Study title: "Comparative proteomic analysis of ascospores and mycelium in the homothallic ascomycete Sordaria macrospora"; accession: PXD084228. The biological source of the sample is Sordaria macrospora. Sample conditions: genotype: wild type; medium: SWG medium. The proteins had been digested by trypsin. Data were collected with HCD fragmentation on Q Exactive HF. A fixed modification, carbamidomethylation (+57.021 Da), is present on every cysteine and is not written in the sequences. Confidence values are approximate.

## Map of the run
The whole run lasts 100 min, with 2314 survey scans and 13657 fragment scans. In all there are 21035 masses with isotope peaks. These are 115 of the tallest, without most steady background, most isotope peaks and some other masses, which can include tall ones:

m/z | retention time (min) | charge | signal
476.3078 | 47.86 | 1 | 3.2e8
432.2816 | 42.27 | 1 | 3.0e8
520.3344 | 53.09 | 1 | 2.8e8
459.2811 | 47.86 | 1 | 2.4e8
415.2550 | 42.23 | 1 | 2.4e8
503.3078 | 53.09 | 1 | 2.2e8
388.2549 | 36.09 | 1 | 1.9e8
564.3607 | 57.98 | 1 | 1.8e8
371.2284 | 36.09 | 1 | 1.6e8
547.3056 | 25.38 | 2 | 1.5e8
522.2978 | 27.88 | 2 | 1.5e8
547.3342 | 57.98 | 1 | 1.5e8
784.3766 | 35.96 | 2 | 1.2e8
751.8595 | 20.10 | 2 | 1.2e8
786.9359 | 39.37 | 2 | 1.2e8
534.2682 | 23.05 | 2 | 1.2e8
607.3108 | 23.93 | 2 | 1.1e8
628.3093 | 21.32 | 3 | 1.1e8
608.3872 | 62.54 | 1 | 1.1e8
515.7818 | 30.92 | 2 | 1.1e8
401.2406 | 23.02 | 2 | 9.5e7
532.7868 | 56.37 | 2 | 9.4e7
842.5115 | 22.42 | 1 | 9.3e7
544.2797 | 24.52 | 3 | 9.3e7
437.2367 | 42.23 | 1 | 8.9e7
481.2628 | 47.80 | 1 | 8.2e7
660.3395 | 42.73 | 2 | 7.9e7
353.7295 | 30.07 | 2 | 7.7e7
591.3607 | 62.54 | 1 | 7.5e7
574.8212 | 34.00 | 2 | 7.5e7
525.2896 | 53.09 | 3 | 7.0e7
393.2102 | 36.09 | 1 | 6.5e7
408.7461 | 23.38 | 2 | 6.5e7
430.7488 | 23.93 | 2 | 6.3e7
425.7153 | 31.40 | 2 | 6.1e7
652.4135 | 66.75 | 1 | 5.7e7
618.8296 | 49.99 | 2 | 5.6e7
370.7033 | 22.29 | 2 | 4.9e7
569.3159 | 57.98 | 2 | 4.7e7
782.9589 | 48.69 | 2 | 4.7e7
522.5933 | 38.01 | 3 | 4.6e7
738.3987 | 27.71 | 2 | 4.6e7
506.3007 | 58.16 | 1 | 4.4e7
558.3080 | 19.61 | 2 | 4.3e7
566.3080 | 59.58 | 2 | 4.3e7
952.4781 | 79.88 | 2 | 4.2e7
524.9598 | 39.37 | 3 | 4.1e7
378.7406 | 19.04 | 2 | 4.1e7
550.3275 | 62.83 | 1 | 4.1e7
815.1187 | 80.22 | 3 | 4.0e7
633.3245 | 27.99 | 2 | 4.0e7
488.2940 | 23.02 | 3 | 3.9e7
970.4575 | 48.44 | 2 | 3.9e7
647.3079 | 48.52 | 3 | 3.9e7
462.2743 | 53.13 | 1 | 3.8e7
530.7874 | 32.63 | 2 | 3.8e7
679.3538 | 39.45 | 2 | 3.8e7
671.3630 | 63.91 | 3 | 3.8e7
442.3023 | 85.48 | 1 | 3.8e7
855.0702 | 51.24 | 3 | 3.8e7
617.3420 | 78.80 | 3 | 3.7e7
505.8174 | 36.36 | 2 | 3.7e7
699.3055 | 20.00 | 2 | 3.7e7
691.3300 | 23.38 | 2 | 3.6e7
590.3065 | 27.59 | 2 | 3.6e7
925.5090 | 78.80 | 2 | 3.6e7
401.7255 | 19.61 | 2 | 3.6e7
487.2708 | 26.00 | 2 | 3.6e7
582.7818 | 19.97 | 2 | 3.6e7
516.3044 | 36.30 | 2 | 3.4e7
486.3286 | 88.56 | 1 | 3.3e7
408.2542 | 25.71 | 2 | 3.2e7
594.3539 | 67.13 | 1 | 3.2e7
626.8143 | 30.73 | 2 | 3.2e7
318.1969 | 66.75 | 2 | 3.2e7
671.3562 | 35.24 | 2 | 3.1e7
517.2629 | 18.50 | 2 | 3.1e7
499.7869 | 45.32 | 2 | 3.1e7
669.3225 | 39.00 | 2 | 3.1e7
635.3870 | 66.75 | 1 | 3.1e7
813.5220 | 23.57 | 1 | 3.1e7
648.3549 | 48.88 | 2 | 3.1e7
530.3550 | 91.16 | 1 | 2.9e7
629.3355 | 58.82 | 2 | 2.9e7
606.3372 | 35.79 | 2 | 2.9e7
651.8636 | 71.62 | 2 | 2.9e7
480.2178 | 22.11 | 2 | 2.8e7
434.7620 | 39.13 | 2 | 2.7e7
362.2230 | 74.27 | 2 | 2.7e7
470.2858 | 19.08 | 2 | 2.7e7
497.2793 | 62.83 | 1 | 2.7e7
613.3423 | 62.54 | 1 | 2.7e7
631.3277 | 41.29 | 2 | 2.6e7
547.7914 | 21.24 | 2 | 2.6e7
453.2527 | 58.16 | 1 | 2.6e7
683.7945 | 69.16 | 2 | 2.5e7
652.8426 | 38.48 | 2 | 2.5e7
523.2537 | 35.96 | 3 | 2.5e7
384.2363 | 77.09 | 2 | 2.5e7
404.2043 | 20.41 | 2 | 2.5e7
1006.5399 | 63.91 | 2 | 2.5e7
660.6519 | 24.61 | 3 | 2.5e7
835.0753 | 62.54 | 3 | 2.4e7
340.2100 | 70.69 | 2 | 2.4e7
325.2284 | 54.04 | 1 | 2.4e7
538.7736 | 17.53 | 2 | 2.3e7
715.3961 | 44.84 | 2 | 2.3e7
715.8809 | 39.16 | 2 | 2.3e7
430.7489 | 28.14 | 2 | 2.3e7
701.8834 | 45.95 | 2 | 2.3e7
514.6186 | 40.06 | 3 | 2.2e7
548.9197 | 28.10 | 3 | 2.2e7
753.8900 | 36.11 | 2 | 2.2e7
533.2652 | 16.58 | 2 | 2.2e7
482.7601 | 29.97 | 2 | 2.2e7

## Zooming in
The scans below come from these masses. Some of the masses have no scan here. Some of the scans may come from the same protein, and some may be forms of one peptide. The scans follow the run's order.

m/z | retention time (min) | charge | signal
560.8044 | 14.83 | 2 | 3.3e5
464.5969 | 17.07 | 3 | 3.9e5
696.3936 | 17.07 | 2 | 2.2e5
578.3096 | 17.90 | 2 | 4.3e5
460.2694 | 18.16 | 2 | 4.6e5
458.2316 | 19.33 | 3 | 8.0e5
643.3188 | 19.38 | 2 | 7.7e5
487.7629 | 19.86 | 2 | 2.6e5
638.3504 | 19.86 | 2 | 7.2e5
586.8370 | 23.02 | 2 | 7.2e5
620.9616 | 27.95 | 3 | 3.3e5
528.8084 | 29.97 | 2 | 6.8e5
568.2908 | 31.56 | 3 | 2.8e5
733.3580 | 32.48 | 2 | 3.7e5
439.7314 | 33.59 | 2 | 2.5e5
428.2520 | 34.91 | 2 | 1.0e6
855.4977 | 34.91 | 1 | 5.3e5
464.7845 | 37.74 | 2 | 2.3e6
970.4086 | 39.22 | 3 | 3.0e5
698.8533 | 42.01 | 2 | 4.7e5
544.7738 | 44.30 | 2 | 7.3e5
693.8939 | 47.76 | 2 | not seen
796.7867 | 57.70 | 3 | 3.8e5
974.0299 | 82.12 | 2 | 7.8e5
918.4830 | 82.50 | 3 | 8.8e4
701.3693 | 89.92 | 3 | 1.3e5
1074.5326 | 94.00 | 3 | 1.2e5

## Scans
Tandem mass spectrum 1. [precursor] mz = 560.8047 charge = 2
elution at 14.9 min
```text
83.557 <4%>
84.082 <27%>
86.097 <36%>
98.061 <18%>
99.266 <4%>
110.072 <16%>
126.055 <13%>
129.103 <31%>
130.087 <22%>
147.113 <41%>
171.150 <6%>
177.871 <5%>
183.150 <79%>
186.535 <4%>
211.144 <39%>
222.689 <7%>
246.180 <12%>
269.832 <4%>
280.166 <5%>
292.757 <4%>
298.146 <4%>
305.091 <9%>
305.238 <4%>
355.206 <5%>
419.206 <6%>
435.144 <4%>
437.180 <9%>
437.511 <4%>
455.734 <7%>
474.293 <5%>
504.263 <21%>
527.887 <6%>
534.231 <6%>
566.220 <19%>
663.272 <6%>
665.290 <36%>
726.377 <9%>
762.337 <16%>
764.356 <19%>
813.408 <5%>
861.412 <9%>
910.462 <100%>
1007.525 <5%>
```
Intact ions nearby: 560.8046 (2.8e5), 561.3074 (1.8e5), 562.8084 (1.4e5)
Leading candidate: LPPSHDEVVK
Reliability: 0.99
Alternatives: none
Protein: Serine/threonine-protein phosphatase (SMACR_02648, A0A8S9A841)
Fragment ions: [(147.11, "y(1)+"), (246.18, "y(2)+"), (474.29, "y(4)+"), (726.38, "y(6)+"), (813.41, "y(7)+"), (910.46, "y(8)+"), (455.73, "y(8)++"), (1007.53, "y(9)+"), (504.26, "y(9)++"), (211.14, "b(2)+"), (129.10, "y(1)-H2O+"), (130.09, "y(1)-NH3+"), (183.15, "a(2)+"), (419.21, "int. PPSH"), (437.18, "int. PSHD"), (534.23, "int. PPSHD"), (566.22, "int. PSHDE"), (663.27, "int. PPSHDE"), (665.29, "int. PSHDEV"), (84.08, "imm. K-NH3"), (86.10, "imm. L/I"), (110.07, "imm. H")]

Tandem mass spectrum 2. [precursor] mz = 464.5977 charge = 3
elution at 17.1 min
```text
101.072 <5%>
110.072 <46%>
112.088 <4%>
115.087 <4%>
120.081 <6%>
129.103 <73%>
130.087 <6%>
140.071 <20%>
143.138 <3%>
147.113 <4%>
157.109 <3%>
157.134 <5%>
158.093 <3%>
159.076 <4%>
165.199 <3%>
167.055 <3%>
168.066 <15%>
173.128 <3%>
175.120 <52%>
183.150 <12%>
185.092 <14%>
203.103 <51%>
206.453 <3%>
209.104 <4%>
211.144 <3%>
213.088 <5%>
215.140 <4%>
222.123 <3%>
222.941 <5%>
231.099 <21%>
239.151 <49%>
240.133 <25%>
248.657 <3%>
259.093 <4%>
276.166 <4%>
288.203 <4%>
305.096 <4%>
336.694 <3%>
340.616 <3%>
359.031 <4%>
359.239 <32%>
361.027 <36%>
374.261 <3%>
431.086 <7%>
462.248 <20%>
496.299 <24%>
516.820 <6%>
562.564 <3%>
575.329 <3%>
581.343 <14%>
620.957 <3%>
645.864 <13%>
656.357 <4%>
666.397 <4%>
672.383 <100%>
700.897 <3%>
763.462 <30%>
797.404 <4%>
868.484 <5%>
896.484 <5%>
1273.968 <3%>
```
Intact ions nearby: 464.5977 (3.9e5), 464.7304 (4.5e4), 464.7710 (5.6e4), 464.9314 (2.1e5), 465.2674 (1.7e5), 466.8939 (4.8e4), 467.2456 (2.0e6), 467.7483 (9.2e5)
Leading candidate: TEEIRPAVHAIR
Reliability: 0.99
Alternatives: none
Protein: Phosphomevalonate kinase (SMACR_03756, A0A8S8ZFP9)
Fragment ions: [(175.12, "y(1)+"), (288.20, "y(2)+"), (359.24, "y(3)+"), (496.30, "y(4)+"), (248.66, "y(4)++"), (666.40, "y(6)+"), (763.46, "y(7)+"), (516.82, "y(9)++"), (581.34, "y(10)++"), (645.86, "y(11)++"), (231.10, "b(2)+"), (797.40, "b(7)+"), (896.48, "b(8)+"), (157.11, "y(1)-H2O+"), (158.09, "y(1)-NH3+"), (213.09, "b(2)-H2O+"), (203.10, "a(2)+"), (868.48, "a(8)+"), (110.07, "imm. H"), (112.09, "imm. R-NH3")]

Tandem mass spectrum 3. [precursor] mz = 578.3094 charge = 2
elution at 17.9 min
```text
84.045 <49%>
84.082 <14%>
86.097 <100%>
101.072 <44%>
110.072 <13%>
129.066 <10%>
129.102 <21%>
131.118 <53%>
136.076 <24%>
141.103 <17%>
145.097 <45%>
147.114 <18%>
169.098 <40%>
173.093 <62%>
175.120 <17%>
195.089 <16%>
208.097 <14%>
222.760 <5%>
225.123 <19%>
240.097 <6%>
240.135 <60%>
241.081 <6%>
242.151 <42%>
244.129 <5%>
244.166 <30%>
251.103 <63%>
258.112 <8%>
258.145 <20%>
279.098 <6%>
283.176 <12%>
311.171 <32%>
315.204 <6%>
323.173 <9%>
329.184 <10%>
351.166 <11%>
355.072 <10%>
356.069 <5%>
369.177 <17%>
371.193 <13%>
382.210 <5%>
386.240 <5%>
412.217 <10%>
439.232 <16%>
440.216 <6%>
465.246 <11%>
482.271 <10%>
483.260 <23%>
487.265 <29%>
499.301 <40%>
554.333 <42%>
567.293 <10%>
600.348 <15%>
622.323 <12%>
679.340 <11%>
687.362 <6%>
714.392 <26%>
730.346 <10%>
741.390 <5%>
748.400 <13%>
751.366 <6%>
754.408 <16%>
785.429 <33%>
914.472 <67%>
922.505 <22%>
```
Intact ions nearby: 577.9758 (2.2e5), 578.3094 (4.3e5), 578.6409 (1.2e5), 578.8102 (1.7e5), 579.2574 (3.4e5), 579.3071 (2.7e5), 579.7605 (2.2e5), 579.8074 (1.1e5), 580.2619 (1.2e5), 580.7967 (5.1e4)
Leading candidate: LQEANTPLNR
Reliability: 0.99
Alternatives: none
Protein: Xylulose kinase (SMACR_02164, A0A8S8ZWA5)
Fragment ions: [(175.12, "y(1)+"), (499.30, "y(4)+"), (600.35, "y(5)+"), (714.39, "y(6)+"), (785.43, "y(7)+"), (914.47, "y(8)+"), (242.15, "b(2)+"), (371.19, "b(3)+"), (482.27, "y(4)-NH3+"), (225.12, "b(2)-NH3+"), (84.05, "imm. E-H2O"), (86.10, "imm. L/I"), (101.07, "imm. Q")]

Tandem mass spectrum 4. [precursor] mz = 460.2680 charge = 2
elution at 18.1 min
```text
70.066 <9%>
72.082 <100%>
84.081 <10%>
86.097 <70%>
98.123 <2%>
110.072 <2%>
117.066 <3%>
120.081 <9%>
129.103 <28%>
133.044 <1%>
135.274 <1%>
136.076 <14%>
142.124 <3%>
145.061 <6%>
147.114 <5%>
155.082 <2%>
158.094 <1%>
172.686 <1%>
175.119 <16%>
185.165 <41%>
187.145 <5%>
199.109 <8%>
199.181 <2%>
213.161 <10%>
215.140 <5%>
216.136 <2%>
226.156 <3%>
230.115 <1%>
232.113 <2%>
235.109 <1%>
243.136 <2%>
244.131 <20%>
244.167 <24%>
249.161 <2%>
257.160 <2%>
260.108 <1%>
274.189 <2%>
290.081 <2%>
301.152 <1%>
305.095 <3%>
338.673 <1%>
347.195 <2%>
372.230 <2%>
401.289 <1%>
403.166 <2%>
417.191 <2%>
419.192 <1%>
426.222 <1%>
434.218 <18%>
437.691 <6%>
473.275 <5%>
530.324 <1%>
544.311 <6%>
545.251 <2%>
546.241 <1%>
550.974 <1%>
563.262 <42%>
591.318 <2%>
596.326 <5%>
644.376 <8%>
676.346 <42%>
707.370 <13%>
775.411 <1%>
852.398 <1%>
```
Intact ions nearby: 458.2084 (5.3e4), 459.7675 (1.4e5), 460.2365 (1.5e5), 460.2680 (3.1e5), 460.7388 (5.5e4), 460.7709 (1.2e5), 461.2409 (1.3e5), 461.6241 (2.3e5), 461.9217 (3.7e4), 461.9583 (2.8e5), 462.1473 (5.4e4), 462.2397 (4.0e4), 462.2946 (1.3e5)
Leading candidate: VLYATGAPK
Reliability: 0.99
Alternatives: none
Protein: Small ribosomal subunit protein uS4m (SMACR_00920, A0A8S8ZWW5)
Fragment ions: [(147.11, "y(1)+"), (244.17, "y(2)+"), (372.23, "y(4)+"), (473.28, "y(5)+"), (544.31, "y(6)+"), (707.37, "y(7)+"), (213.16, "b(2)+"), (129.10, "y(1)-H2O+"), (226.16, "y(2)-H2O+"), (185.17, "a(2)+"), (230.12, "int. ATG"), (235.11, "int. YA"), (301.15, "int. ATGA"), (70.07, "imm. P"), (72.08, "imm. V"), (84.08, "imm. K-NH3"), (86.10, "imm. L/I"), (136.08, "imm. Y")]

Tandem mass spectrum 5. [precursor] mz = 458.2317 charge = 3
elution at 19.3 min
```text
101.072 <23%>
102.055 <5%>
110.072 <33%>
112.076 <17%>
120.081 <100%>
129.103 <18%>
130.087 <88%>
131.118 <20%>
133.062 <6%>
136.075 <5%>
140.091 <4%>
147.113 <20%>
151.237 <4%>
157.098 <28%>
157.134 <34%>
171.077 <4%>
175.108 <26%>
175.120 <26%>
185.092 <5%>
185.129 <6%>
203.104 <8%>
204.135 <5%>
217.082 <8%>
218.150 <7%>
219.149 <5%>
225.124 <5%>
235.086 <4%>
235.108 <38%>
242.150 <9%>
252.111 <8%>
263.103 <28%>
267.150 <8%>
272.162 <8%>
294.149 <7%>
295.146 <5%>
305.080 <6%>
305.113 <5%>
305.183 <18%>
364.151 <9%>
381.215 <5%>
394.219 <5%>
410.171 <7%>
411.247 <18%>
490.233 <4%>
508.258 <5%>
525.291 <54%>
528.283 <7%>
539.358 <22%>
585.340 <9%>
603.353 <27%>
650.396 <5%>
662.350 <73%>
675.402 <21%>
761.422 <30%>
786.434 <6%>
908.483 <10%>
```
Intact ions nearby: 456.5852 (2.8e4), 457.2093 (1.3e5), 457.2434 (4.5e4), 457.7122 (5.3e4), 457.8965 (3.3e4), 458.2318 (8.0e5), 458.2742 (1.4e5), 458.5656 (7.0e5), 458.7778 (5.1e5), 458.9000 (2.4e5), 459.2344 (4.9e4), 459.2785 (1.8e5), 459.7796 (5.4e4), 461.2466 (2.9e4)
Leading candidate: TTDFFVHNHVR
Reliability: 0.99
Alternatives: none
Protein: Serine/threonine-protein phosphatase (SMACR_02648, A0A8S9A841)
Fragment ions: [(175.12, "y(1)+"), (411.25, "y(3)+"), (525.29, "y(4)+"), (662.35, "y(5)+"), (761.42, "y(6)+"), (381.22, "y(6)++"), (908.48, "y(7)+"), (528.28, "y(8)++"), (203.10, "b(2)+"), (394.22, "y(3)-NH3+"), (508.26, "y(4)-NH3+"), (185.09, "b(2)-H2O+"), (175.11, "a(2)+"), (217.08, "int. TD"), (235.11, "int. DF-CO"), (252.11, "int. HN"), (263.10, "int. DF"), (267.15, "int. FF-CO"), (295.15, "int. FF"), (364.15, "int. TDF"), (410.17, "int. DFF"), (110.07, "imm. H"), (120.08, "imm. F")]

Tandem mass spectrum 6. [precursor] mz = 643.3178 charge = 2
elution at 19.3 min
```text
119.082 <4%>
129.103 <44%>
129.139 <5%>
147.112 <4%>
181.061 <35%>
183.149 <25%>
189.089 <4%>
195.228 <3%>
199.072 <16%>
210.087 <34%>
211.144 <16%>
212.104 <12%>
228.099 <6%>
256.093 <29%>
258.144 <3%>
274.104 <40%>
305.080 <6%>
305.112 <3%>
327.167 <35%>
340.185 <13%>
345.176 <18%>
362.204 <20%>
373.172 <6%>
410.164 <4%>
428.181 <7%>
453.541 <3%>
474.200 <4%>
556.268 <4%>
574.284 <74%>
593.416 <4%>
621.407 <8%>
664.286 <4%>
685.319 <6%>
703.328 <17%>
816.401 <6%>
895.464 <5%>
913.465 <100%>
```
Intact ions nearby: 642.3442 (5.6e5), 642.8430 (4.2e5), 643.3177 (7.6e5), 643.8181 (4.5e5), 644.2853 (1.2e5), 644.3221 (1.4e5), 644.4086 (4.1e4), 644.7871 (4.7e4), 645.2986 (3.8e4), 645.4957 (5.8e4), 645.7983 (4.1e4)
Leading candidate: ESGVPIEPDSQK
Reliability: 0.99
Alternatives: none
Protein: Phosphomevalonate kinase (SMACR_03756, A0A8S8ZFP9)
Fragment ions: [(147.11, "y(1)+"), (362.20, "y(3)+"), (574.28, "y(5)+"), (703.33, "y(6)+"), (913.47, "y(8)+"), (274.10, "b(3)+"), (373.17, "b(4)+"), (129.10, "y(1)-H2O+"), (258.14, "y(2)-NH3+"), (345.18, "y(3)-NH3+"), (556.27, "y(5)-H2O+"), (685.32, "y(6)-H2O+"), (199.07, "b(2)-H2O+"), (256.09, "b(3)-H2O+"), (189.09, "a(2)+"), (183.15, "int. PI-CO"), (211.14, "int. PI"), (340.19, "int. PIE"), (428.18, "int. PDSQ")]

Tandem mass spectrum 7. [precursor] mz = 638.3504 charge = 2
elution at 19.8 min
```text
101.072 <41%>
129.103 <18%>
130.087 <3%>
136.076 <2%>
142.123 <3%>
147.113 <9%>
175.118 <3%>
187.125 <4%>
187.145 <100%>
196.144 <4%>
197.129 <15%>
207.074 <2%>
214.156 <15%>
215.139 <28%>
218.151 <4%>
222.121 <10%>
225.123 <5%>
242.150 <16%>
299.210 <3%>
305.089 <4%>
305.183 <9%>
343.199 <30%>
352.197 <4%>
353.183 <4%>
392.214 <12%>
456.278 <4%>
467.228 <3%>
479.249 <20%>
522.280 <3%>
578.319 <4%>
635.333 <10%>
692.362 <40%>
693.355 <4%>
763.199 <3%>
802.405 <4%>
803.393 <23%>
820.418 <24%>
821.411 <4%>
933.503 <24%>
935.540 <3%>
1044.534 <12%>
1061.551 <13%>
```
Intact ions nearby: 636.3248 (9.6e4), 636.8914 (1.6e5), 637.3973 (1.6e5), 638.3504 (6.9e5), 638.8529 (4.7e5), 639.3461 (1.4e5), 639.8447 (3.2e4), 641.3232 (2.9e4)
Leading candidate: TIQLQGGVSSSAK
Reliability: 0.99
Alternatives: none
Protein: Phosphomevalonate kinase (SMACR_03756, A0A8S8ZFP9)
Fragment ions: [(147.11, "y(1)+"), (218.15, "y(2)+"), (305.18, "y(3)+"), (392.21, "y(4)+"), (479.25, "y(5)+"), (578.32, "y(6)+"), (635.33, "y(7)+"), (692.36, "y(8)+"), (820.42, "y(9)+"), (933.50, "y(10)+"), (1061.55, "y(11)+"), (215.14, "b(2)+"), (343.20, "b(3)+"), (456.28, "b(4)+"), (129.10, "y(1)-H2O+"), (130.09, "y(1)-NH3+"), (802.41, "y(9)-H2O+"), (803.39, "y(9)-NH3+"), (1044.53, "y(11)-NH3+"), (522.28, "y(11)-H2O++"), (197.13, "b(2)-H2O+"), (187.15, "a(2)+"), (214.16, "int. IQ-CO"), (242.15, "int. IQ"), (101.07, "imm. Q")]

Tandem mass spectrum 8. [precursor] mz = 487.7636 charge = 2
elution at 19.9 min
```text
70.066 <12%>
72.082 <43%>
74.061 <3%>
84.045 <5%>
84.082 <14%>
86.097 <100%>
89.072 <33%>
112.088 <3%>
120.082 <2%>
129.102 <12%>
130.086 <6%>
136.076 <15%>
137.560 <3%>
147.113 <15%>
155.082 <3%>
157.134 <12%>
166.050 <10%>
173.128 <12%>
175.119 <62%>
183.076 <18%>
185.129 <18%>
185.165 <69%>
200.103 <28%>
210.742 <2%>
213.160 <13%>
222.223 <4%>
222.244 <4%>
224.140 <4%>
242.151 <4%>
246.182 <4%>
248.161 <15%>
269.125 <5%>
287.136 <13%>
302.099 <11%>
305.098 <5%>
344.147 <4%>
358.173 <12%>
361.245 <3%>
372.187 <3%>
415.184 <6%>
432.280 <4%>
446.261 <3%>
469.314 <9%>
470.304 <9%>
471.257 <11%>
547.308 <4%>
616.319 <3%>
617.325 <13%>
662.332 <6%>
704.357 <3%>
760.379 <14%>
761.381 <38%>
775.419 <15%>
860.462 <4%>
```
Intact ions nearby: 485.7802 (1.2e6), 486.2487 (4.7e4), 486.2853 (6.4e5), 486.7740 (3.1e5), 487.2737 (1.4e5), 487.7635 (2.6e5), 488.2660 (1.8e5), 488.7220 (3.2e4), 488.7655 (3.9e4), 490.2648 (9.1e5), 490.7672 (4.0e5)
Leading candidate: AQIDDALTK
Reliability: 0.99
Alternatives: none
Protein: sphinganine-1-phosphate aldolase (SMACR_06752, A0A8S8ZTF6)
Fragment ions: [(147.11, "y(1)+"), (248.16, "y(2)+"), (361.25, "y(3)+"), (432.28, "y(4)+"), (547.31, "y(5)+"), (662.33, "y(6)+"), (775.42, "y(7)+"), (200.10, "b(2)+"), (129.10, "y(1)-H2O+"), (130.09, "y(1)-NH3+"), (183.08, "b(2)-NH3+"), (302.10, "int. DDA"), (344.15, "int. IDD"), (415.18, "int. IDDA"), (74.06, "imm. T"), (84.05, "imm. Q-NH3"), (84.08, "imm. K-NH3"), (86.10, "imm. L/I")]

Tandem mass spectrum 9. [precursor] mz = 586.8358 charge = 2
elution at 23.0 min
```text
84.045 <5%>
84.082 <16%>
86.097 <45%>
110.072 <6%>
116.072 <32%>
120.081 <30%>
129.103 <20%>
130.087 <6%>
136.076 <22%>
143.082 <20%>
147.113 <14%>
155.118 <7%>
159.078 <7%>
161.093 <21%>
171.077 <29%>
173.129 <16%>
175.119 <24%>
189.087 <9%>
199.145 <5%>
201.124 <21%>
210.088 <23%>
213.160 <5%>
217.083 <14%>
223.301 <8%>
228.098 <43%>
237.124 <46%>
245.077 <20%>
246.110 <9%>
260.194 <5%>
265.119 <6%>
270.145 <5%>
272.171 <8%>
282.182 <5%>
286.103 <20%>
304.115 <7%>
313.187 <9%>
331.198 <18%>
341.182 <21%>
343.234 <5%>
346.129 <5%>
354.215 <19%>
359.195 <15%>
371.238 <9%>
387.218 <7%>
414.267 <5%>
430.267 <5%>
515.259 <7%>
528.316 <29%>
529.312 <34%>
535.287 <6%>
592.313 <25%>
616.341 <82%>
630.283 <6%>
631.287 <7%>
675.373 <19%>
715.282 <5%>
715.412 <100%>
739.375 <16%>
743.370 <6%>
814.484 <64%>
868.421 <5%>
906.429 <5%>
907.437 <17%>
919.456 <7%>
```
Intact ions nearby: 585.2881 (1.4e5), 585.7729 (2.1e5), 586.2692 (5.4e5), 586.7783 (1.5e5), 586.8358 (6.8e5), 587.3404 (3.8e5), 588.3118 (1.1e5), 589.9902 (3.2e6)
Leading candidate: ASSIVVSGTPVR
Reliability: 0.99
Alternatives: none
Protein: Fumarylacetoacetase (SMACR_03257, A0A8S9A425)
Fragment ions: [(175.12, "y(1)+"), (371.24, "y(3)+"), (529.31, "y(5)+"), (616.34, "y(6)+"), (715.41, "y(7)+"), (814.48, "y(8)+"), (159.08, "b(2)+"), (246.11, "b(3)+"), (359.20, "b(4)+"), (354.22, "y(3)-NH3+"), (228.10, "b(3)-H2O+"), (341.18, "b(4)-H2O+"), (331.20, "a(4)+"), (173.13, "int. SI-CO"), (199.15, "int. VV"), (201.12, "int. SI"), (213.16, "int. IV"), (86.10, "imm. L/I")]

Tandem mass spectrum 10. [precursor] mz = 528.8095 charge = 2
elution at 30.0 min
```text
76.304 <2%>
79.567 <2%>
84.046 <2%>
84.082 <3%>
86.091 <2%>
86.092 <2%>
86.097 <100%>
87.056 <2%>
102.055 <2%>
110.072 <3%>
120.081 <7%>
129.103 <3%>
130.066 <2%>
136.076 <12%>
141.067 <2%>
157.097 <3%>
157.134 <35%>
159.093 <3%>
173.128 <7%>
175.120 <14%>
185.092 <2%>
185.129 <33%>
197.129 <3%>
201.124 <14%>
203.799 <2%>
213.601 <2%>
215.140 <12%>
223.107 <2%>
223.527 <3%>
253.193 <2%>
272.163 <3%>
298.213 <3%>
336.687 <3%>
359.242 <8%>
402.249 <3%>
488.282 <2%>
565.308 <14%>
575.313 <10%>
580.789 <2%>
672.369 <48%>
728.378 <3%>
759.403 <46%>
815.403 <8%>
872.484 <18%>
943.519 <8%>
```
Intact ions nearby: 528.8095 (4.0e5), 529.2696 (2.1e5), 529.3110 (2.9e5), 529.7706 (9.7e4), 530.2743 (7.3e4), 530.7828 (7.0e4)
Leading candidate: LAISPSEAIR
Reliability: 0.99
Alternatives: none
Protein: Small ribosomal subunit protein uS4m (SMACR_00920, A0A8S8ZWW5)
Fragment ions: [(175.12, "y(1)+"), (359.24, "y(3)+"), (488.28, "y(4)+"), (575.31, "y(5)+"), (672.37, "y(6)+"), (336.69, "y(6)++"), (759.40, "y(7)+"), (872.48, "y(8)+"), (943.52, "y(9)+"), (185.13, "b(2)+"), (298.21, "b(3)+"), (157.13, "a(2)+"), (157.10, "int. SP-CO"), (173.13, "int. IS-CO"), (185.09, "int. SP"), (201.12, "int. IS"), (272.16, "int. AIS"), (84.05, "imm. E-H2O"), (86.10, "imm. L/I"), (102.06, "imm. E")]

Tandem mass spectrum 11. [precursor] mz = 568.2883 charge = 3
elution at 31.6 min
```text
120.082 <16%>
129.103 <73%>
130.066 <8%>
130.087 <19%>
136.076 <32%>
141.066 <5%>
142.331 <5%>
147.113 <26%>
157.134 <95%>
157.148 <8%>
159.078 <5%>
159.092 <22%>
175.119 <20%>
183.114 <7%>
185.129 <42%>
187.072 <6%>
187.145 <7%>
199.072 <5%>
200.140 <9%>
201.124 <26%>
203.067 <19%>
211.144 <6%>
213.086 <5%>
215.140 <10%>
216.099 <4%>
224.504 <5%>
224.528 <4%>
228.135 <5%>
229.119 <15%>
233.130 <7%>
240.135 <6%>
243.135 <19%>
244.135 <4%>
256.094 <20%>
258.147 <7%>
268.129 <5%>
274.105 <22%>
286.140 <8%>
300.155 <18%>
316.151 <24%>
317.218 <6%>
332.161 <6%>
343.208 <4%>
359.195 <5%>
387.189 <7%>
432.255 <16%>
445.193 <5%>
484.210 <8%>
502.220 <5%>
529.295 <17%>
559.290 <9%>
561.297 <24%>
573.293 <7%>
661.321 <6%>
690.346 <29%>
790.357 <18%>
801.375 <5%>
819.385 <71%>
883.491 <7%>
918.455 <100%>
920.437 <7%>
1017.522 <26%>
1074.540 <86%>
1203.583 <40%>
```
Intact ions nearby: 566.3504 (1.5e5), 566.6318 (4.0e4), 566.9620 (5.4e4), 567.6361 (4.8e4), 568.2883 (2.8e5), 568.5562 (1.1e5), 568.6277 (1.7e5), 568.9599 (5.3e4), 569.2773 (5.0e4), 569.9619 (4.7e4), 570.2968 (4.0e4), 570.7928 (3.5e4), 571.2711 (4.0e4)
Leading candidate: LASDLEGVVEEEREK
Reliability: 0.99
Alternatives: none
Protein: sphinganine-1-phosphate aldolase (SMACR_06752, A0A8S8ZTF6)
Fragment ions: [(147.11, "y(1)+"), (432.26, "y(3)+"), (561.30, "y(4)+"), (690.35, "y(5)+"), (819.39, "y(6)+"), (918.46, "y(7)+"), (1017.52, "y(8)+"), (1074.54, "y(9)+"), (1203.58, "y(10)+"), (185.13, "b(2)+"), (387.19, "b(4)+"), (129.10, "y(1)-H2O+"), (130.09, "y(1)-NH3+"), (258.15, "y(2)-H2O+"), (130.07, "y(2)-NH3++"), (801.38, "y(6)-H2O+"), (157.13, "a(2)+"), (359.20, "a(4)+"), (141.07, "int. AS-H2O"), (159.08, "int. AS"), (187.07, "int. EG"), (201.12, "int. DL-CO"), (203.07, "int. SD"), (215.14, "int. LE-CO"), (229.12, "int. DL"), (243.14, "int. LE"), (256.09, "int. ASD-H2O"), (268.13, "int. EGV-H2O"), (274.11, "int. ASD"), (286.14, "int. EGV"), (300.16, "int. LEG"), (316.15, "int. SDL"), (445.19, "int. SDLE")]

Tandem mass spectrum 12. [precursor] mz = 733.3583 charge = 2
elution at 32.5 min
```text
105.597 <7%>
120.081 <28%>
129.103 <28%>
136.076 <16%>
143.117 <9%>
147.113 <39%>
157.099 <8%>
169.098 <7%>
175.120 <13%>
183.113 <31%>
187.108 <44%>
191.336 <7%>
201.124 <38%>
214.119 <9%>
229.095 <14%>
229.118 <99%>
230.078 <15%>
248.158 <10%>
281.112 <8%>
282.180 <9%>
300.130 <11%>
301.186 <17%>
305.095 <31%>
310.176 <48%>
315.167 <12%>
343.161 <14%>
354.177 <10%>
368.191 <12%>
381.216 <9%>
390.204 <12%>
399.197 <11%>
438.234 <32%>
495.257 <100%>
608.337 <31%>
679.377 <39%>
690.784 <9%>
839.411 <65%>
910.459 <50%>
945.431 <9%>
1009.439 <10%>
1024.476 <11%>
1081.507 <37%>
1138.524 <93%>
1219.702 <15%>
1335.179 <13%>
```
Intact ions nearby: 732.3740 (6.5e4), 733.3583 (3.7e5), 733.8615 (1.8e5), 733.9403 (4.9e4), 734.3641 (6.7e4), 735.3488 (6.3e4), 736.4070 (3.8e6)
Leading candidate: LDVGGNACALGGAYK
Reliability: 0.99
Alternatives: none
Protein: Xylulose kinase (SMACR_02164, A0A8S8ZWA5)
Fragment ions: [(147.11, "y(1)+"), (310.18, "y(2)+"), (381.22, "y(3)+"), (438.23, "y(4)+"), (495.26, "y(5)+"), (608.34, "y(6)+"), (679.38, "y(7)+"), (839.41, "y(8)+"), (910.46, "y(9)+"), (1024.48, "y(10)+"), (1081.51, "y(11)+"), (1138.52, "y(12)+"), (229.12, "b(2)+"), (129.10, "y(1)-H2O+"), (201.12, "a(2)+"), (157.10, "int. VG"), (214.12, "int. VGG"), (229.10, "int. GGN"), (300.13, "int. GGNA"), (136.08, "imm. Y")]

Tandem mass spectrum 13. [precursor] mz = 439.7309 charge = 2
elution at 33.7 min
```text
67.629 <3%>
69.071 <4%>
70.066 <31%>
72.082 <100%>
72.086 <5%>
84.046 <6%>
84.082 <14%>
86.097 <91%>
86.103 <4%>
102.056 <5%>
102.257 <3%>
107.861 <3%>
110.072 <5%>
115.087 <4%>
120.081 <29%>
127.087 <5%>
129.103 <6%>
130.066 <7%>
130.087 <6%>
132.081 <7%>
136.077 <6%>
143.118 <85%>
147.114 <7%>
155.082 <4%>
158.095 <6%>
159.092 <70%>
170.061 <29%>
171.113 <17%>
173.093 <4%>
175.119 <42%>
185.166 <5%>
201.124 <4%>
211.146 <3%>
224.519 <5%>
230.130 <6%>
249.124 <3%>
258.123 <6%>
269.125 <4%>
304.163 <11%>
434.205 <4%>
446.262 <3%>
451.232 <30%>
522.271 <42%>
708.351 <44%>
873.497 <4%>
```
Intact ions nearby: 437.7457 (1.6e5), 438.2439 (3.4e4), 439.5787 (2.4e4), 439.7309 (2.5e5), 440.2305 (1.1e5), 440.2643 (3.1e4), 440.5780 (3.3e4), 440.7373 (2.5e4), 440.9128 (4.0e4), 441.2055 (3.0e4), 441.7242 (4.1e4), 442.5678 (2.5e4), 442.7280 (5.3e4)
Leading candidate: AVWAFER
Reliability: 0.99
Alternatives: none
Protein: Xylulose kinase (SMACR_02164, A0A8S8ZWA5)
Fragment ions: [(175.12, "y(1)+"), (304.16, "y(2)+"), (451.23, "y(3)+"), (522.27, "y(4)+"), (708.35, "y(5)+"), (171.11, "b(2)+"), (158.10, "y(1)-NH3+"), (434.21, "y(3)-NH3+"), (143.12, "a(2)+"), (230.13, "int. WA-CO"), (258.12, "int. WA"), (72.08, "imm. V"), (84.05, "imm. E-H2O"), (102.06, "imm. E"), (120.08, "imm. F"), (159.09, "imm. W")]

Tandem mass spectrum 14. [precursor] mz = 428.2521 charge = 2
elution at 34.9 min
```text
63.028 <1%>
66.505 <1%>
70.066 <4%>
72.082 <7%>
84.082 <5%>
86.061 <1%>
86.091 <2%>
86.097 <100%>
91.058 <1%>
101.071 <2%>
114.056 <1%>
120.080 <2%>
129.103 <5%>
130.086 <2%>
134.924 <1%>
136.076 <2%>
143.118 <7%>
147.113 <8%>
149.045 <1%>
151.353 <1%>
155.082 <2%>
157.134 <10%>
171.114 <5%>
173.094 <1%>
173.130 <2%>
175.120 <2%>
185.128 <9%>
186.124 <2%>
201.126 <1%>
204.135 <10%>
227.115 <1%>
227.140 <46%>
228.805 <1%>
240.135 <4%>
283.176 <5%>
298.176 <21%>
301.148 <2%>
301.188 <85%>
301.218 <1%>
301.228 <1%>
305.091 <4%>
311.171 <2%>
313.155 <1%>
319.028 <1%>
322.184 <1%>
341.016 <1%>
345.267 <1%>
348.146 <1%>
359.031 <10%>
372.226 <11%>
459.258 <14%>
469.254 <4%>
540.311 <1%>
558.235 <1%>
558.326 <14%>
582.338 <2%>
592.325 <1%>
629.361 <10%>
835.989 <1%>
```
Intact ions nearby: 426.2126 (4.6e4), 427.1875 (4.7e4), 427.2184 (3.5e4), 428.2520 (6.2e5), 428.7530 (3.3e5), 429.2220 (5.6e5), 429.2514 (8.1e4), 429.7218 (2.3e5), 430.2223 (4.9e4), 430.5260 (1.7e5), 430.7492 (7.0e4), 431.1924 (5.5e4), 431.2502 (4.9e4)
Leading candidate: [+42.0106]-ALAVSAPGK
Reliability: 0.99
Alternatives: none
Protein: Phosphomevalonate kinase (SMACR_03756, A0A8S8ZFP9)
Fragment ions: [(147.11, "y(1)+"), (204.14, "y(2)+"), (301.19, "y(3)+"), (372.23, "y(4)+"), (459.26, "y(5)+"), (558.33, "y(6)+"), (629.36, "y(7)+"), (114.06, "b(1)+"), (227.14, "b(2)+"), (298.18, "b(3)+"), (129.10, "y(1)-H2O+"), (130.09, "y(1)-NH3+"), (186.12, "y(2)-H2O+"), (283.18, "y(3)-H2O+"), (540.31, "y(6)-H2O+"), (86.06, "a(1)+"), (143.12, "int. AV-CO"), (155.08, "int. PG"), (157.13, "int. LA-CO"), (171.11, "int. AV"), (185.13, "int. LA"), (70.07, "imm. P"), (72.08, "imm. V"), (84.08, "imm. K-NH3"), (86.10, "imm. L/I")]

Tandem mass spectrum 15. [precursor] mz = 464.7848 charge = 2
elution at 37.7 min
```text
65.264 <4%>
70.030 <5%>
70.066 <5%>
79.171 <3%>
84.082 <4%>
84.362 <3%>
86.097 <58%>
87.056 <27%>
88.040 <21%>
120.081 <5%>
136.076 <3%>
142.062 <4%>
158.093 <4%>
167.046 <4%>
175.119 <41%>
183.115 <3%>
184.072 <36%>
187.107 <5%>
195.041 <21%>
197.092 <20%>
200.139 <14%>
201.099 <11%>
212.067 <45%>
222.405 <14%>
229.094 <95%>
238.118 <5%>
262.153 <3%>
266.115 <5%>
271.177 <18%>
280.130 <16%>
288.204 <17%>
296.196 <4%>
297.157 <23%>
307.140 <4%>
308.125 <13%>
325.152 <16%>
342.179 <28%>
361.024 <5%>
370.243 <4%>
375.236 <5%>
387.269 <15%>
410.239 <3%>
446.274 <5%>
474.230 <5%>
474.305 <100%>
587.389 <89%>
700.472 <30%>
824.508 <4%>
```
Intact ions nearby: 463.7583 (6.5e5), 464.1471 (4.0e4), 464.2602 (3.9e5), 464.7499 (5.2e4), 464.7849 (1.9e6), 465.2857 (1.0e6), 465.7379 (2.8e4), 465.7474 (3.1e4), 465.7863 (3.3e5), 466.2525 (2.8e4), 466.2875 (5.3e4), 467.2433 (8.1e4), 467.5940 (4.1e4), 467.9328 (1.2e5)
Leading candidate: NNLLSVIR
Reliability: 0.99
Alternatives: none
Protein: Serine/threonine-protein phosphatase (SMACR_02648, A0A8S9A841)
Fragment ions: [(175.12, "y(1)+"), (288.20, "y(2)+"), (387.27, "y(3)+"), (474.31, "y(4)+"), (587.39, "y(5)+"), (700.47, "y(6)+"), (229.09, "b(2)+"), (342.18, "b(3)+"), (158.09, "y(1)-NH3+"), (271.18, "y(2)-NH3+"), (370.24, "y(3)-NH3+"), (212.07, "b(2)-NH3+"), (325.15, "b(3)-NH3+"), (87.06, "a(1)+"), (201.10, "a(2)+"), (187.11, "int. SV"), (86.10, "imm. L/I")]

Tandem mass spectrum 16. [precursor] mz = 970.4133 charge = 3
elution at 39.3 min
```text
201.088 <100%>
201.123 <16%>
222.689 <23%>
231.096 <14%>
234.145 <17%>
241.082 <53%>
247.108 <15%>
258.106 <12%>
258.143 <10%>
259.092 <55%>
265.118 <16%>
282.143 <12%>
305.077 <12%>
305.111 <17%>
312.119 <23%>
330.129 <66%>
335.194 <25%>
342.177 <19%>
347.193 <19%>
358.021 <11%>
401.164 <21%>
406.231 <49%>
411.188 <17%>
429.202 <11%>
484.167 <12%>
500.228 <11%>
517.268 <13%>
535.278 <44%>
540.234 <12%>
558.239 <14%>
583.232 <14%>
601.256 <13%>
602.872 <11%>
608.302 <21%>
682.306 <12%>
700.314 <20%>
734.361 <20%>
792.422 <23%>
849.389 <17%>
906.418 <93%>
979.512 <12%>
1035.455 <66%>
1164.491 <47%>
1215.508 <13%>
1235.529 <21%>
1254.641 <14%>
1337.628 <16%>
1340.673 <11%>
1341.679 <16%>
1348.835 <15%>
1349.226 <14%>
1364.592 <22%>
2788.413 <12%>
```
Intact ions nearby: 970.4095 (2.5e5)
Leading candidate: EVAEEAAEEEGAEAEEAEEGDAQEATSK selected as M+1
Reliability: 0.99
Alternatives: none
Protein: Small ribosomal subunit protein uS4m (SMACR_00920, A0A8S8ZWW5)
Fragment ions: [(234.15, "y(2)+"), (335.19, "y(3)+"), (406.23, "y(4)+"), (535.28, "y(5)+"), (734.36, "y(7)+"), (849.39, "y(8)+"), (906.42, "y(9)+"), (1035.46, "y(10)+"), (1164.49, "y(11)+"), (1235.53, "y(12)+"), (1364.59, "y(13)+"), (429.20, "b(4)+"), (558.24, "b(5)+"), (700.31, "b(7)+"), (1215.51, "b(12)+"), (517.27, "y(5)-H2O+"), (282.14, "b(3)-H2O+"), (411.19, "b(4)-H2O+"), (540.23, "b(5)-H2O+"), (682.31, "b(7)-H2O+"), (201.12, "a(2)+"), (201.09, "int. AE"), (231.10, "int. EE-CO"), (241.08, "int. EE-H2O"), (258.11, "int. QE"), (259.09, "int. EE"), (312.12, "int. AEE-H2O"), (330.13, "int. AEE"), (401.16, "int. AEEA")]

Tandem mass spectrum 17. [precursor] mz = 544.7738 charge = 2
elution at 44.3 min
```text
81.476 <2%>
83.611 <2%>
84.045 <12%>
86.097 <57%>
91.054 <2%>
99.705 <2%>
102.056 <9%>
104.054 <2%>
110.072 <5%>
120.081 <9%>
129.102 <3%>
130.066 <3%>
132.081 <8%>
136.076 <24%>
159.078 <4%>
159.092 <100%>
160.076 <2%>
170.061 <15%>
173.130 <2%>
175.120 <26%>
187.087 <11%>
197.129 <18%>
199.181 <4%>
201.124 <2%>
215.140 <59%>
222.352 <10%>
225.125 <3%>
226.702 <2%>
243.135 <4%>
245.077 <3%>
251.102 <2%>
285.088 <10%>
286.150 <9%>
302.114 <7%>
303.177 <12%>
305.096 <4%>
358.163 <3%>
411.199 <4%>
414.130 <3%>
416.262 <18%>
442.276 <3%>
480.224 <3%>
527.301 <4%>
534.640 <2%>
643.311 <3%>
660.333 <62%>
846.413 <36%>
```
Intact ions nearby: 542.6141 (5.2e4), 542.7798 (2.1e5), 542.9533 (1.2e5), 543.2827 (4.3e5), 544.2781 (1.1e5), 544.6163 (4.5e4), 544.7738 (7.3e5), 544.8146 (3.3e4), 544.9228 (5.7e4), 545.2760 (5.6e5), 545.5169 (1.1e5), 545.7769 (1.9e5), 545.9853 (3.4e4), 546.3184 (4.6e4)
Leading candidate: ELWDELQR
Reliability: 0.99
Alternatives: none
Protein: Phosphomevalonate kinase (SMACR_03756, A0A8S8ZFP9)
Fragment ions: [(175.12, "y(1)+"), (303.18, "y(2)+"), (416.26, "y(3)+"), (660.33, "y(5)+"), (846.41, "y(6)+"), (243.14, "b(2)+"), (286.15, "y(2)-NH3+"), (527.30, "y(4)-H2O+"), (643.31, "y(5)-NH3+"), (225.13, "b(2)-H2O+"), (411.20, "b(3)-H2O+"), (102.06, "a(1)+"), (215.14, "a(2)+"), (245.08, "int. DE"), (302.11, "int. WD"), (358.16, "int. DEL"), (84.05, "imm. E-H2O"), (86.10, "imm. L/I"), (159.09, "imm. W")]

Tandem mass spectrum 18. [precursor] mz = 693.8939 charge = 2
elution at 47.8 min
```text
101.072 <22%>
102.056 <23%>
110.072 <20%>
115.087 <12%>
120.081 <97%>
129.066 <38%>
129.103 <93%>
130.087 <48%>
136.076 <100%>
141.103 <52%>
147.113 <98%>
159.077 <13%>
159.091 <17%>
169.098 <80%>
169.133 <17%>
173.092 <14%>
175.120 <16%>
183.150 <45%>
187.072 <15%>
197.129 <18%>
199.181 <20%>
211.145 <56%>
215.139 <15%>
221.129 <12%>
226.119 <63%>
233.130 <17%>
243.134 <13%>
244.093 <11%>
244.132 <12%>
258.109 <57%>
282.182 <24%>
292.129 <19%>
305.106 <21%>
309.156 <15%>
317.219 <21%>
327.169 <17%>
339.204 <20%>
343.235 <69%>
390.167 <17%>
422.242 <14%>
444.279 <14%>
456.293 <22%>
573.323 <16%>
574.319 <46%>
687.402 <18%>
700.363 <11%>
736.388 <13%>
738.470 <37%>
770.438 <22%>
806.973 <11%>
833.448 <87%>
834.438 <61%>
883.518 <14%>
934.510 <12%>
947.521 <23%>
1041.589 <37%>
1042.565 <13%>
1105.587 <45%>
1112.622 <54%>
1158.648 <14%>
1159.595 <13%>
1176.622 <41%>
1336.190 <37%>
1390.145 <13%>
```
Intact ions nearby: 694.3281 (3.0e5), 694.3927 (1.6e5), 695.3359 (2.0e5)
Leading candidate: LPAGTLM[+15.9949]LGAEGIK
Reliability: 0.99
Alternatives: none
Protein: Serine/threonine-protein phosphatase (SMACR_02648, A0A8S9A841)
Fragment ions: [(147.11, "y(1)+"), (317.22, "y(3)+"), (574.32, "y(6)+"), (687.40, "y(7)+"), (834.44, "y(8)+"), (947.52, "y(9)+"), (1105.59, "y(11)+"), (1176.62, "y(12)+"), (211.15, "b(2)+"), (282.18, "b(3)+"), (339.20, "b(4)+"), (700.36, "b(7)+"), (129.10, "y(1)-H2O+"), (130.09, "y(1)-NH3+"), (770.44, "y(8)-CH4SO+"), (1041.59, "y(11)-CH4SO+"), (1159.60, "y(12)-NH3+"), (422.24, "b(5)-H2O+"), (183.15, "a(2)+"), (226.12, "int. PAG"), (327.17, "int. PAGT"), (102.06, "imm. E")]
Further peaks fit a co-eluting peptide: AGEIENFTGVNDPYETPVK/3 at m/z 694.00, with b(2)+ 129.07, b(3)+ 258.11, y(3)+ 343.24, y(4)+ 444.28, y(5)+ 573.32, y(6)+ 736.39

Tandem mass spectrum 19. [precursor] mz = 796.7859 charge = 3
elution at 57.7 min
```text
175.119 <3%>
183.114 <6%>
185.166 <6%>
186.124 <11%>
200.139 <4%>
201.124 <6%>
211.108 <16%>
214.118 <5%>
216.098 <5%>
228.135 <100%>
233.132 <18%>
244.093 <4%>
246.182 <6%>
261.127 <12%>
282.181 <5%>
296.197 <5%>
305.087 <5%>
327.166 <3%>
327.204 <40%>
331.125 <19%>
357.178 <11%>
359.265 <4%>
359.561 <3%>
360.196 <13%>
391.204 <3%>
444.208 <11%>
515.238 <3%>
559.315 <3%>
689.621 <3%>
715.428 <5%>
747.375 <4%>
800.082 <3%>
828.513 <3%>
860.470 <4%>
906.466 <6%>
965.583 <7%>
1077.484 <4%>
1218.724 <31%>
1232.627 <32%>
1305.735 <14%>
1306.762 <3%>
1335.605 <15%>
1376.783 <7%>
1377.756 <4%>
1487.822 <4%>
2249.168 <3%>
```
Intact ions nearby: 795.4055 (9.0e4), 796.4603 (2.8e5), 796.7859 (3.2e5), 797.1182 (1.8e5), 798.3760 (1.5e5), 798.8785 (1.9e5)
Leading candidate: INVISQDIQASPGVHINEIIVK selected as M+1
Reliability: 0.90
Alternatives: none
Protein: Phosphomevalonate kinase (SMACR_03756, A0A8S8ZFP9)
Fragment ions: [(246.18, "y(2)+"), (359.27, "y(3)+"), (715.43, "y(6)+"), (828.51, "y(7)+"), (965.58, "y(8)+"), (1218.72, "y(11)+"), (1305.74, "y(12)+"), (1376.78, "y(13)+"), (228.14, "b(2)+"), (327.20, "b(3)+"), (1487.82, "y(14)-NH3+"), (211.11, "b(2)-NH3+"), (200.14, "a(2)+"), (183.11, "int. IS-H2O"), (186.12, "int. NV-CO"), (201.12, "int. IS"), (214.12, "int. NV"), (216.10, "int. SQ"), (244.09, "int. QD"), (331.13, "int. SQD"), (357.18, "int. QDI"), (444.21, "int. ISQD")]

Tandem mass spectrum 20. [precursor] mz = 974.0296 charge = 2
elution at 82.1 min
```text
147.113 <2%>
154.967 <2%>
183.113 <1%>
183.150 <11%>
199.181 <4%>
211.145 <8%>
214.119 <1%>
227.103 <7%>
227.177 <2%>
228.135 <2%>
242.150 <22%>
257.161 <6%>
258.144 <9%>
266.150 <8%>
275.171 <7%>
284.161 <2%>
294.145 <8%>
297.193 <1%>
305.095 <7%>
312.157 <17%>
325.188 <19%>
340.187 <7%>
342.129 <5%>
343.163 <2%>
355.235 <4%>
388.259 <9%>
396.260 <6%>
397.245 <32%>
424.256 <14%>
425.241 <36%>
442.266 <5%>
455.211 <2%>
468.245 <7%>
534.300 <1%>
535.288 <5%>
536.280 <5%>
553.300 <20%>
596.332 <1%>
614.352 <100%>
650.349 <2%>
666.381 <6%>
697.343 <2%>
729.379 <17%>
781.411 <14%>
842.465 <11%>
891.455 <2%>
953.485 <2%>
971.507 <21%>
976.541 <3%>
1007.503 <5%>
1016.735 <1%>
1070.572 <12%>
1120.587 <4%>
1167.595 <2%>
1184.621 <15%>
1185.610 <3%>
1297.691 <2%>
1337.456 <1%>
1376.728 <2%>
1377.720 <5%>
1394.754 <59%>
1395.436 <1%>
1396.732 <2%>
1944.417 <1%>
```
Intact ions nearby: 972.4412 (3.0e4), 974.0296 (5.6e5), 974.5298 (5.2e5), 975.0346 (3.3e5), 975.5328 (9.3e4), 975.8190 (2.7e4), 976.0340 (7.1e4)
Leading candidate: not identified

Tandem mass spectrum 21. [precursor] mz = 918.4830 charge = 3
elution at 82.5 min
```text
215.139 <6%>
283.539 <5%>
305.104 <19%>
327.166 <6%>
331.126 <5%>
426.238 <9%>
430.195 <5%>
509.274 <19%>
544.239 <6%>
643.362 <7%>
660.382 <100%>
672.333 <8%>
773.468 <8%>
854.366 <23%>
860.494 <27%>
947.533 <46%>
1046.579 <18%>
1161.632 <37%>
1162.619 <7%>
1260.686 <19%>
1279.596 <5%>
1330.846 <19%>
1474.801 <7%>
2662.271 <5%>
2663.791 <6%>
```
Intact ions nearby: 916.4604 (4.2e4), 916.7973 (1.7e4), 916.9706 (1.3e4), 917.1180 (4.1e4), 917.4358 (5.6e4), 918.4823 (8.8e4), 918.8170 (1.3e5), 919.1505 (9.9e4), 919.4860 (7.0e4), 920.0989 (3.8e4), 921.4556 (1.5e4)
Leading candidate: ASGDVNFYPTQVTLVDVSSIPFQLR
Reliability: 0.99
Alternatives: none
Protein: 5',5'''-P-1,P-4-tetraphosphate phosphorylase 2 (SMACR_12879, A0A8S8ZGK1)
Fragment ions: [(660.38, "y(5)+"), (773.47, "y(6)+"), (860.49, "y(7)+"), (947.53, "y(8)+"), (1046.58, "y(9)+"), (1161.63, "y(10)+"), (1260.69, "y(11)+"), (1474.80, "y(13)+"), (1162.62, "y(20)++"), (331.13, "b(4)+"), (430.20, "b(5)+"), (544.24, "b(6)+"), (854.37, "b(8)+"), (1279.60, "b(12)+"), (643.36, "y(5)-NH3+"), (215.14, "int. TL"), (327.17, "int. PTQ"), (426.24, "int. PTQV")]

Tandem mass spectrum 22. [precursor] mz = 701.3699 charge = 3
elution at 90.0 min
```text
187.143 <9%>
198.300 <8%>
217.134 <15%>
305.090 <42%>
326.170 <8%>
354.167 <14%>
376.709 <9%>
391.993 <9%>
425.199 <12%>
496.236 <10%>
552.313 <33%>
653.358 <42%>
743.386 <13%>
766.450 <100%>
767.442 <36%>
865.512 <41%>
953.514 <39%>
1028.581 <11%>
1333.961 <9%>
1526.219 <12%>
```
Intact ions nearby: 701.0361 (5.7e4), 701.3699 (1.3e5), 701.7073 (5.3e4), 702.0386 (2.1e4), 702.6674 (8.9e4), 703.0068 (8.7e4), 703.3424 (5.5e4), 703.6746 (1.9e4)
Leading candidate: GNPFVETTLNYVLTYITR selected as M+1
Reliability: 0.40
Alternatives: GN[+0.9840]PFVETTLNYVLTYITR (prob. 0.35); GNPFVETTLN[+0.9840]YVLTYITR (prob. 0.20)
Either deamidation, or the instrument picked a heavier isotope.
Protein: Phosphomevalonate kinase (SMACR_03756, A0A8S8ZFP9)
Fragment ions, assuming the first: [(552.31, "y(4)+"), (653.36, "y(5)+"), (766.45, "y(6)+"), (865.51, "y(7)+"), (1028.58, "y(8)+")]

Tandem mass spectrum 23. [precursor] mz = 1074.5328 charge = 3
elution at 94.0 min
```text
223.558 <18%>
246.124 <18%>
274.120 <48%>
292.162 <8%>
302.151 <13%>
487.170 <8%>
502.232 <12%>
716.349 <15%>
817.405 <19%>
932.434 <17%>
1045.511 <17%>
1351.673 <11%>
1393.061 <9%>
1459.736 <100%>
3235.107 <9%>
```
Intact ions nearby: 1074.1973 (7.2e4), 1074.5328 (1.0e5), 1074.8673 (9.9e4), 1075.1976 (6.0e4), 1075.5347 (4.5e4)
Leading candidate: SWLDIDPSSDFSLANIPFGIIDTPEDVTR selected as M+1
Reliability: 0.85
Alternatives: SWLDIDPSSDFSLAN[+0.9840]IPFGIIDTPEDVTR (prob. 0.05)
Either deamidation, or the instrument picked a heavier isotope.
Protein: Fumarylacetoacetase (SMACR_03257, A0A8S9A425)
Fragment ions, assuming the first: [(716.35, "y(6)+"), (817.41, "y(7)+"), (932.43, "y(8)+"), (1045.51, "y(9)+"), (1459.74, "y(13)+"), (274.12, "b(2)+"), (502.23, "b(4)+"), (1351.67, "y(25)-NH3++"), (246.12, "a(2)+"), (302.15, "int. PFG")]

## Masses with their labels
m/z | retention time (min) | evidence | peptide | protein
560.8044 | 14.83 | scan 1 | LPPSHDEVVK | Serine/threonine-protein phosphatase (A0A8S9A841)
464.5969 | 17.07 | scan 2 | TEEIRPAVHAIR | Phosphomevalonate kinase (A0A8S8ZFP9)
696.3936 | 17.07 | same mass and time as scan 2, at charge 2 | TEEIRPAVHAIR | Phosphomevalonate kinase (A0A8S8ZFP9)
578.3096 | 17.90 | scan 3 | LQEANTPLNR | Xylulose kinase (A0A8S8ZWA5)
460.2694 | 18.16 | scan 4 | VLYATGAPK | Small ribosomal subunit protein uS4m (A0A8S8ZWW5)
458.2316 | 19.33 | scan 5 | TTDFFVHNHVR | Serine/threonine-protein phosphatase (A0A8S9A841)
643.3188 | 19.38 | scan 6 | ESGVPIEPDSQK | Phosphomevalonate kinase (A0A8S8ZFP9)
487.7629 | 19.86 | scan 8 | AQIDDALTK | sphinganine-1-phosphate aldolase (A0A8S8ZTF6)
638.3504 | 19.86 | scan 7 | TIQLQGGVSSSAK | Phosphomevalonate kinase (A0A8S8ZFP9)
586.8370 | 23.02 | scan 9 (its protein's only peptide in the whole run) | ASSIVVSGTPVR | Fumarylacetoacetase (A0A8S9A425) (rests on one peptide)
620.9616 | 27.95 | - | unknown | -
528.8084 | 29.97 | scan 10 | LAISPSEAIR | Small ribosomal subunit protein uS4m (A0A8S8ZWW5)
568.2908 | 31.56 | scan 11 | LASDLEGVVEEEREK | sphinganine-1-phosphate aldolase (A0A8S8ZTF6)
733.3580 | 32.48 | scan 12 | LDVGGNACALGGAYK | Xylulose kinase (A0A8S8ZWA5)
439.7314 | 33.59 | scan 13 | AVWAFER | Xylulose kinase (A0A8S8ZWA5)
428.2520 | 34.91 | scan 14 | [+42.0106]-ALAVSAPGK | Phosphomevalonate kinase (A0A8S8ZFP9)
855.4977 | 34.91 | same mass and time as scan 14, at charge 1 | [+42.0106]-ALAVSAPGK | Phosphomevalonate kinase (A0A8S8ZFP9)
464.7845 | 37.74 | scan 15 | NNLLSVIR | Serine/threonine-protein phosphatase (A0A8S9A841)
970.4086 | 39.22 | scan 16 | EVAEEAAEEEGAEAEEAEEGDAQEATSK selected as M+1 | Small ribosomal subunit protein uS4m (A0A8S8ZWW5)
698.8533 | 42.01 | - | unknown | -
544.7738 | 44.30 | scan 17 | ELWDELQR | Phosphomevalonate kinase (A0A8S8ZFP9)
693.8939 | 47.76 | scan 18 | LPAGTLM[+15.9949]LGAEGIK | Serine/threonine-protein phosphatase (A0A8S9A841)
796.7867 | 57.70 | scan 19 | INVISQDIQASPGVHINEIIVK selected as M+1 | Phosphomevalonate kinase (A0A8S8ZFP9)
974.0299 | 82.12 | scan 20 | unknown | -
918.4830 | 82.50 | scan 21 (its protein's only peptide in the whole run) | ASGDVNFYPTQVTLVDVSSIPFQLR | 5',5'''-P-1,P-4-tetraphosphate phosphorylase 2 (A0A8S8ZGK1) (rests on one peptide)
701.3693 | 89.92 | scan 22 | GNPFVETTLNYVLTYITR selected as M+1 (uncertain) | Phosphomevalonate kinase (A0A8S8ZFP9)
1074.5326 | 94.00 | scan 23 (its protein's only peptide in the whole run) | SWLDIDPSSDFSLANIPFGIIDTPEDVTR selected as M+1 | Fumarylacetoacetase (A0A8S9A425) (rests on one peptide)

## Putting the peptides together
- Scans 1, 5, 15 and 18: 4 peptides of Serine/threonine-protein phosphatase (SMACR_02648, A0A8S9A841). These scans cover residues 282-292, 310-317, 484-497 and 516-525 of its 562 residues.
- Scans 2, 6, 7, 14, 17, 19 and 22: 7 peptides of Phosphomevalonate kinase (SMACR_03756, A0A8S8ZFP9). These scans cover residues 2-10, 35-56, 80-110, 318-325, 339-350 and 359-370 of its 450 residues.
- Scans 3, 12 and 13: 3 peptides of Xylulose kinase (SMACR_02164, A0A8S8ZWA5). These scans cover residues 77-86 and 518-539 of its 596 residues.
- Scans 4, 10 and 16: 3 peptides of Small ribosomal subunit protein uS4m (SMACR_00920, A0A8S8ZWW5). These scans cover residues 205-213, 228-255 and 346-355 of its 460 residues.
- Scans 8 and 11: 2 peptides of sphinganine-1-phosphate aldolase (SMACR_06752, A0A8S8ZTF6). These scans cover residues 93-101 and 506-520 of its 577 residues.
- Scans 9 and 23: 2 peptides of Fumarylacetoacetase (SMACR_03257, A0A8S9A425). These scans cover residues 4-32 and 173-184 of its 429 residues.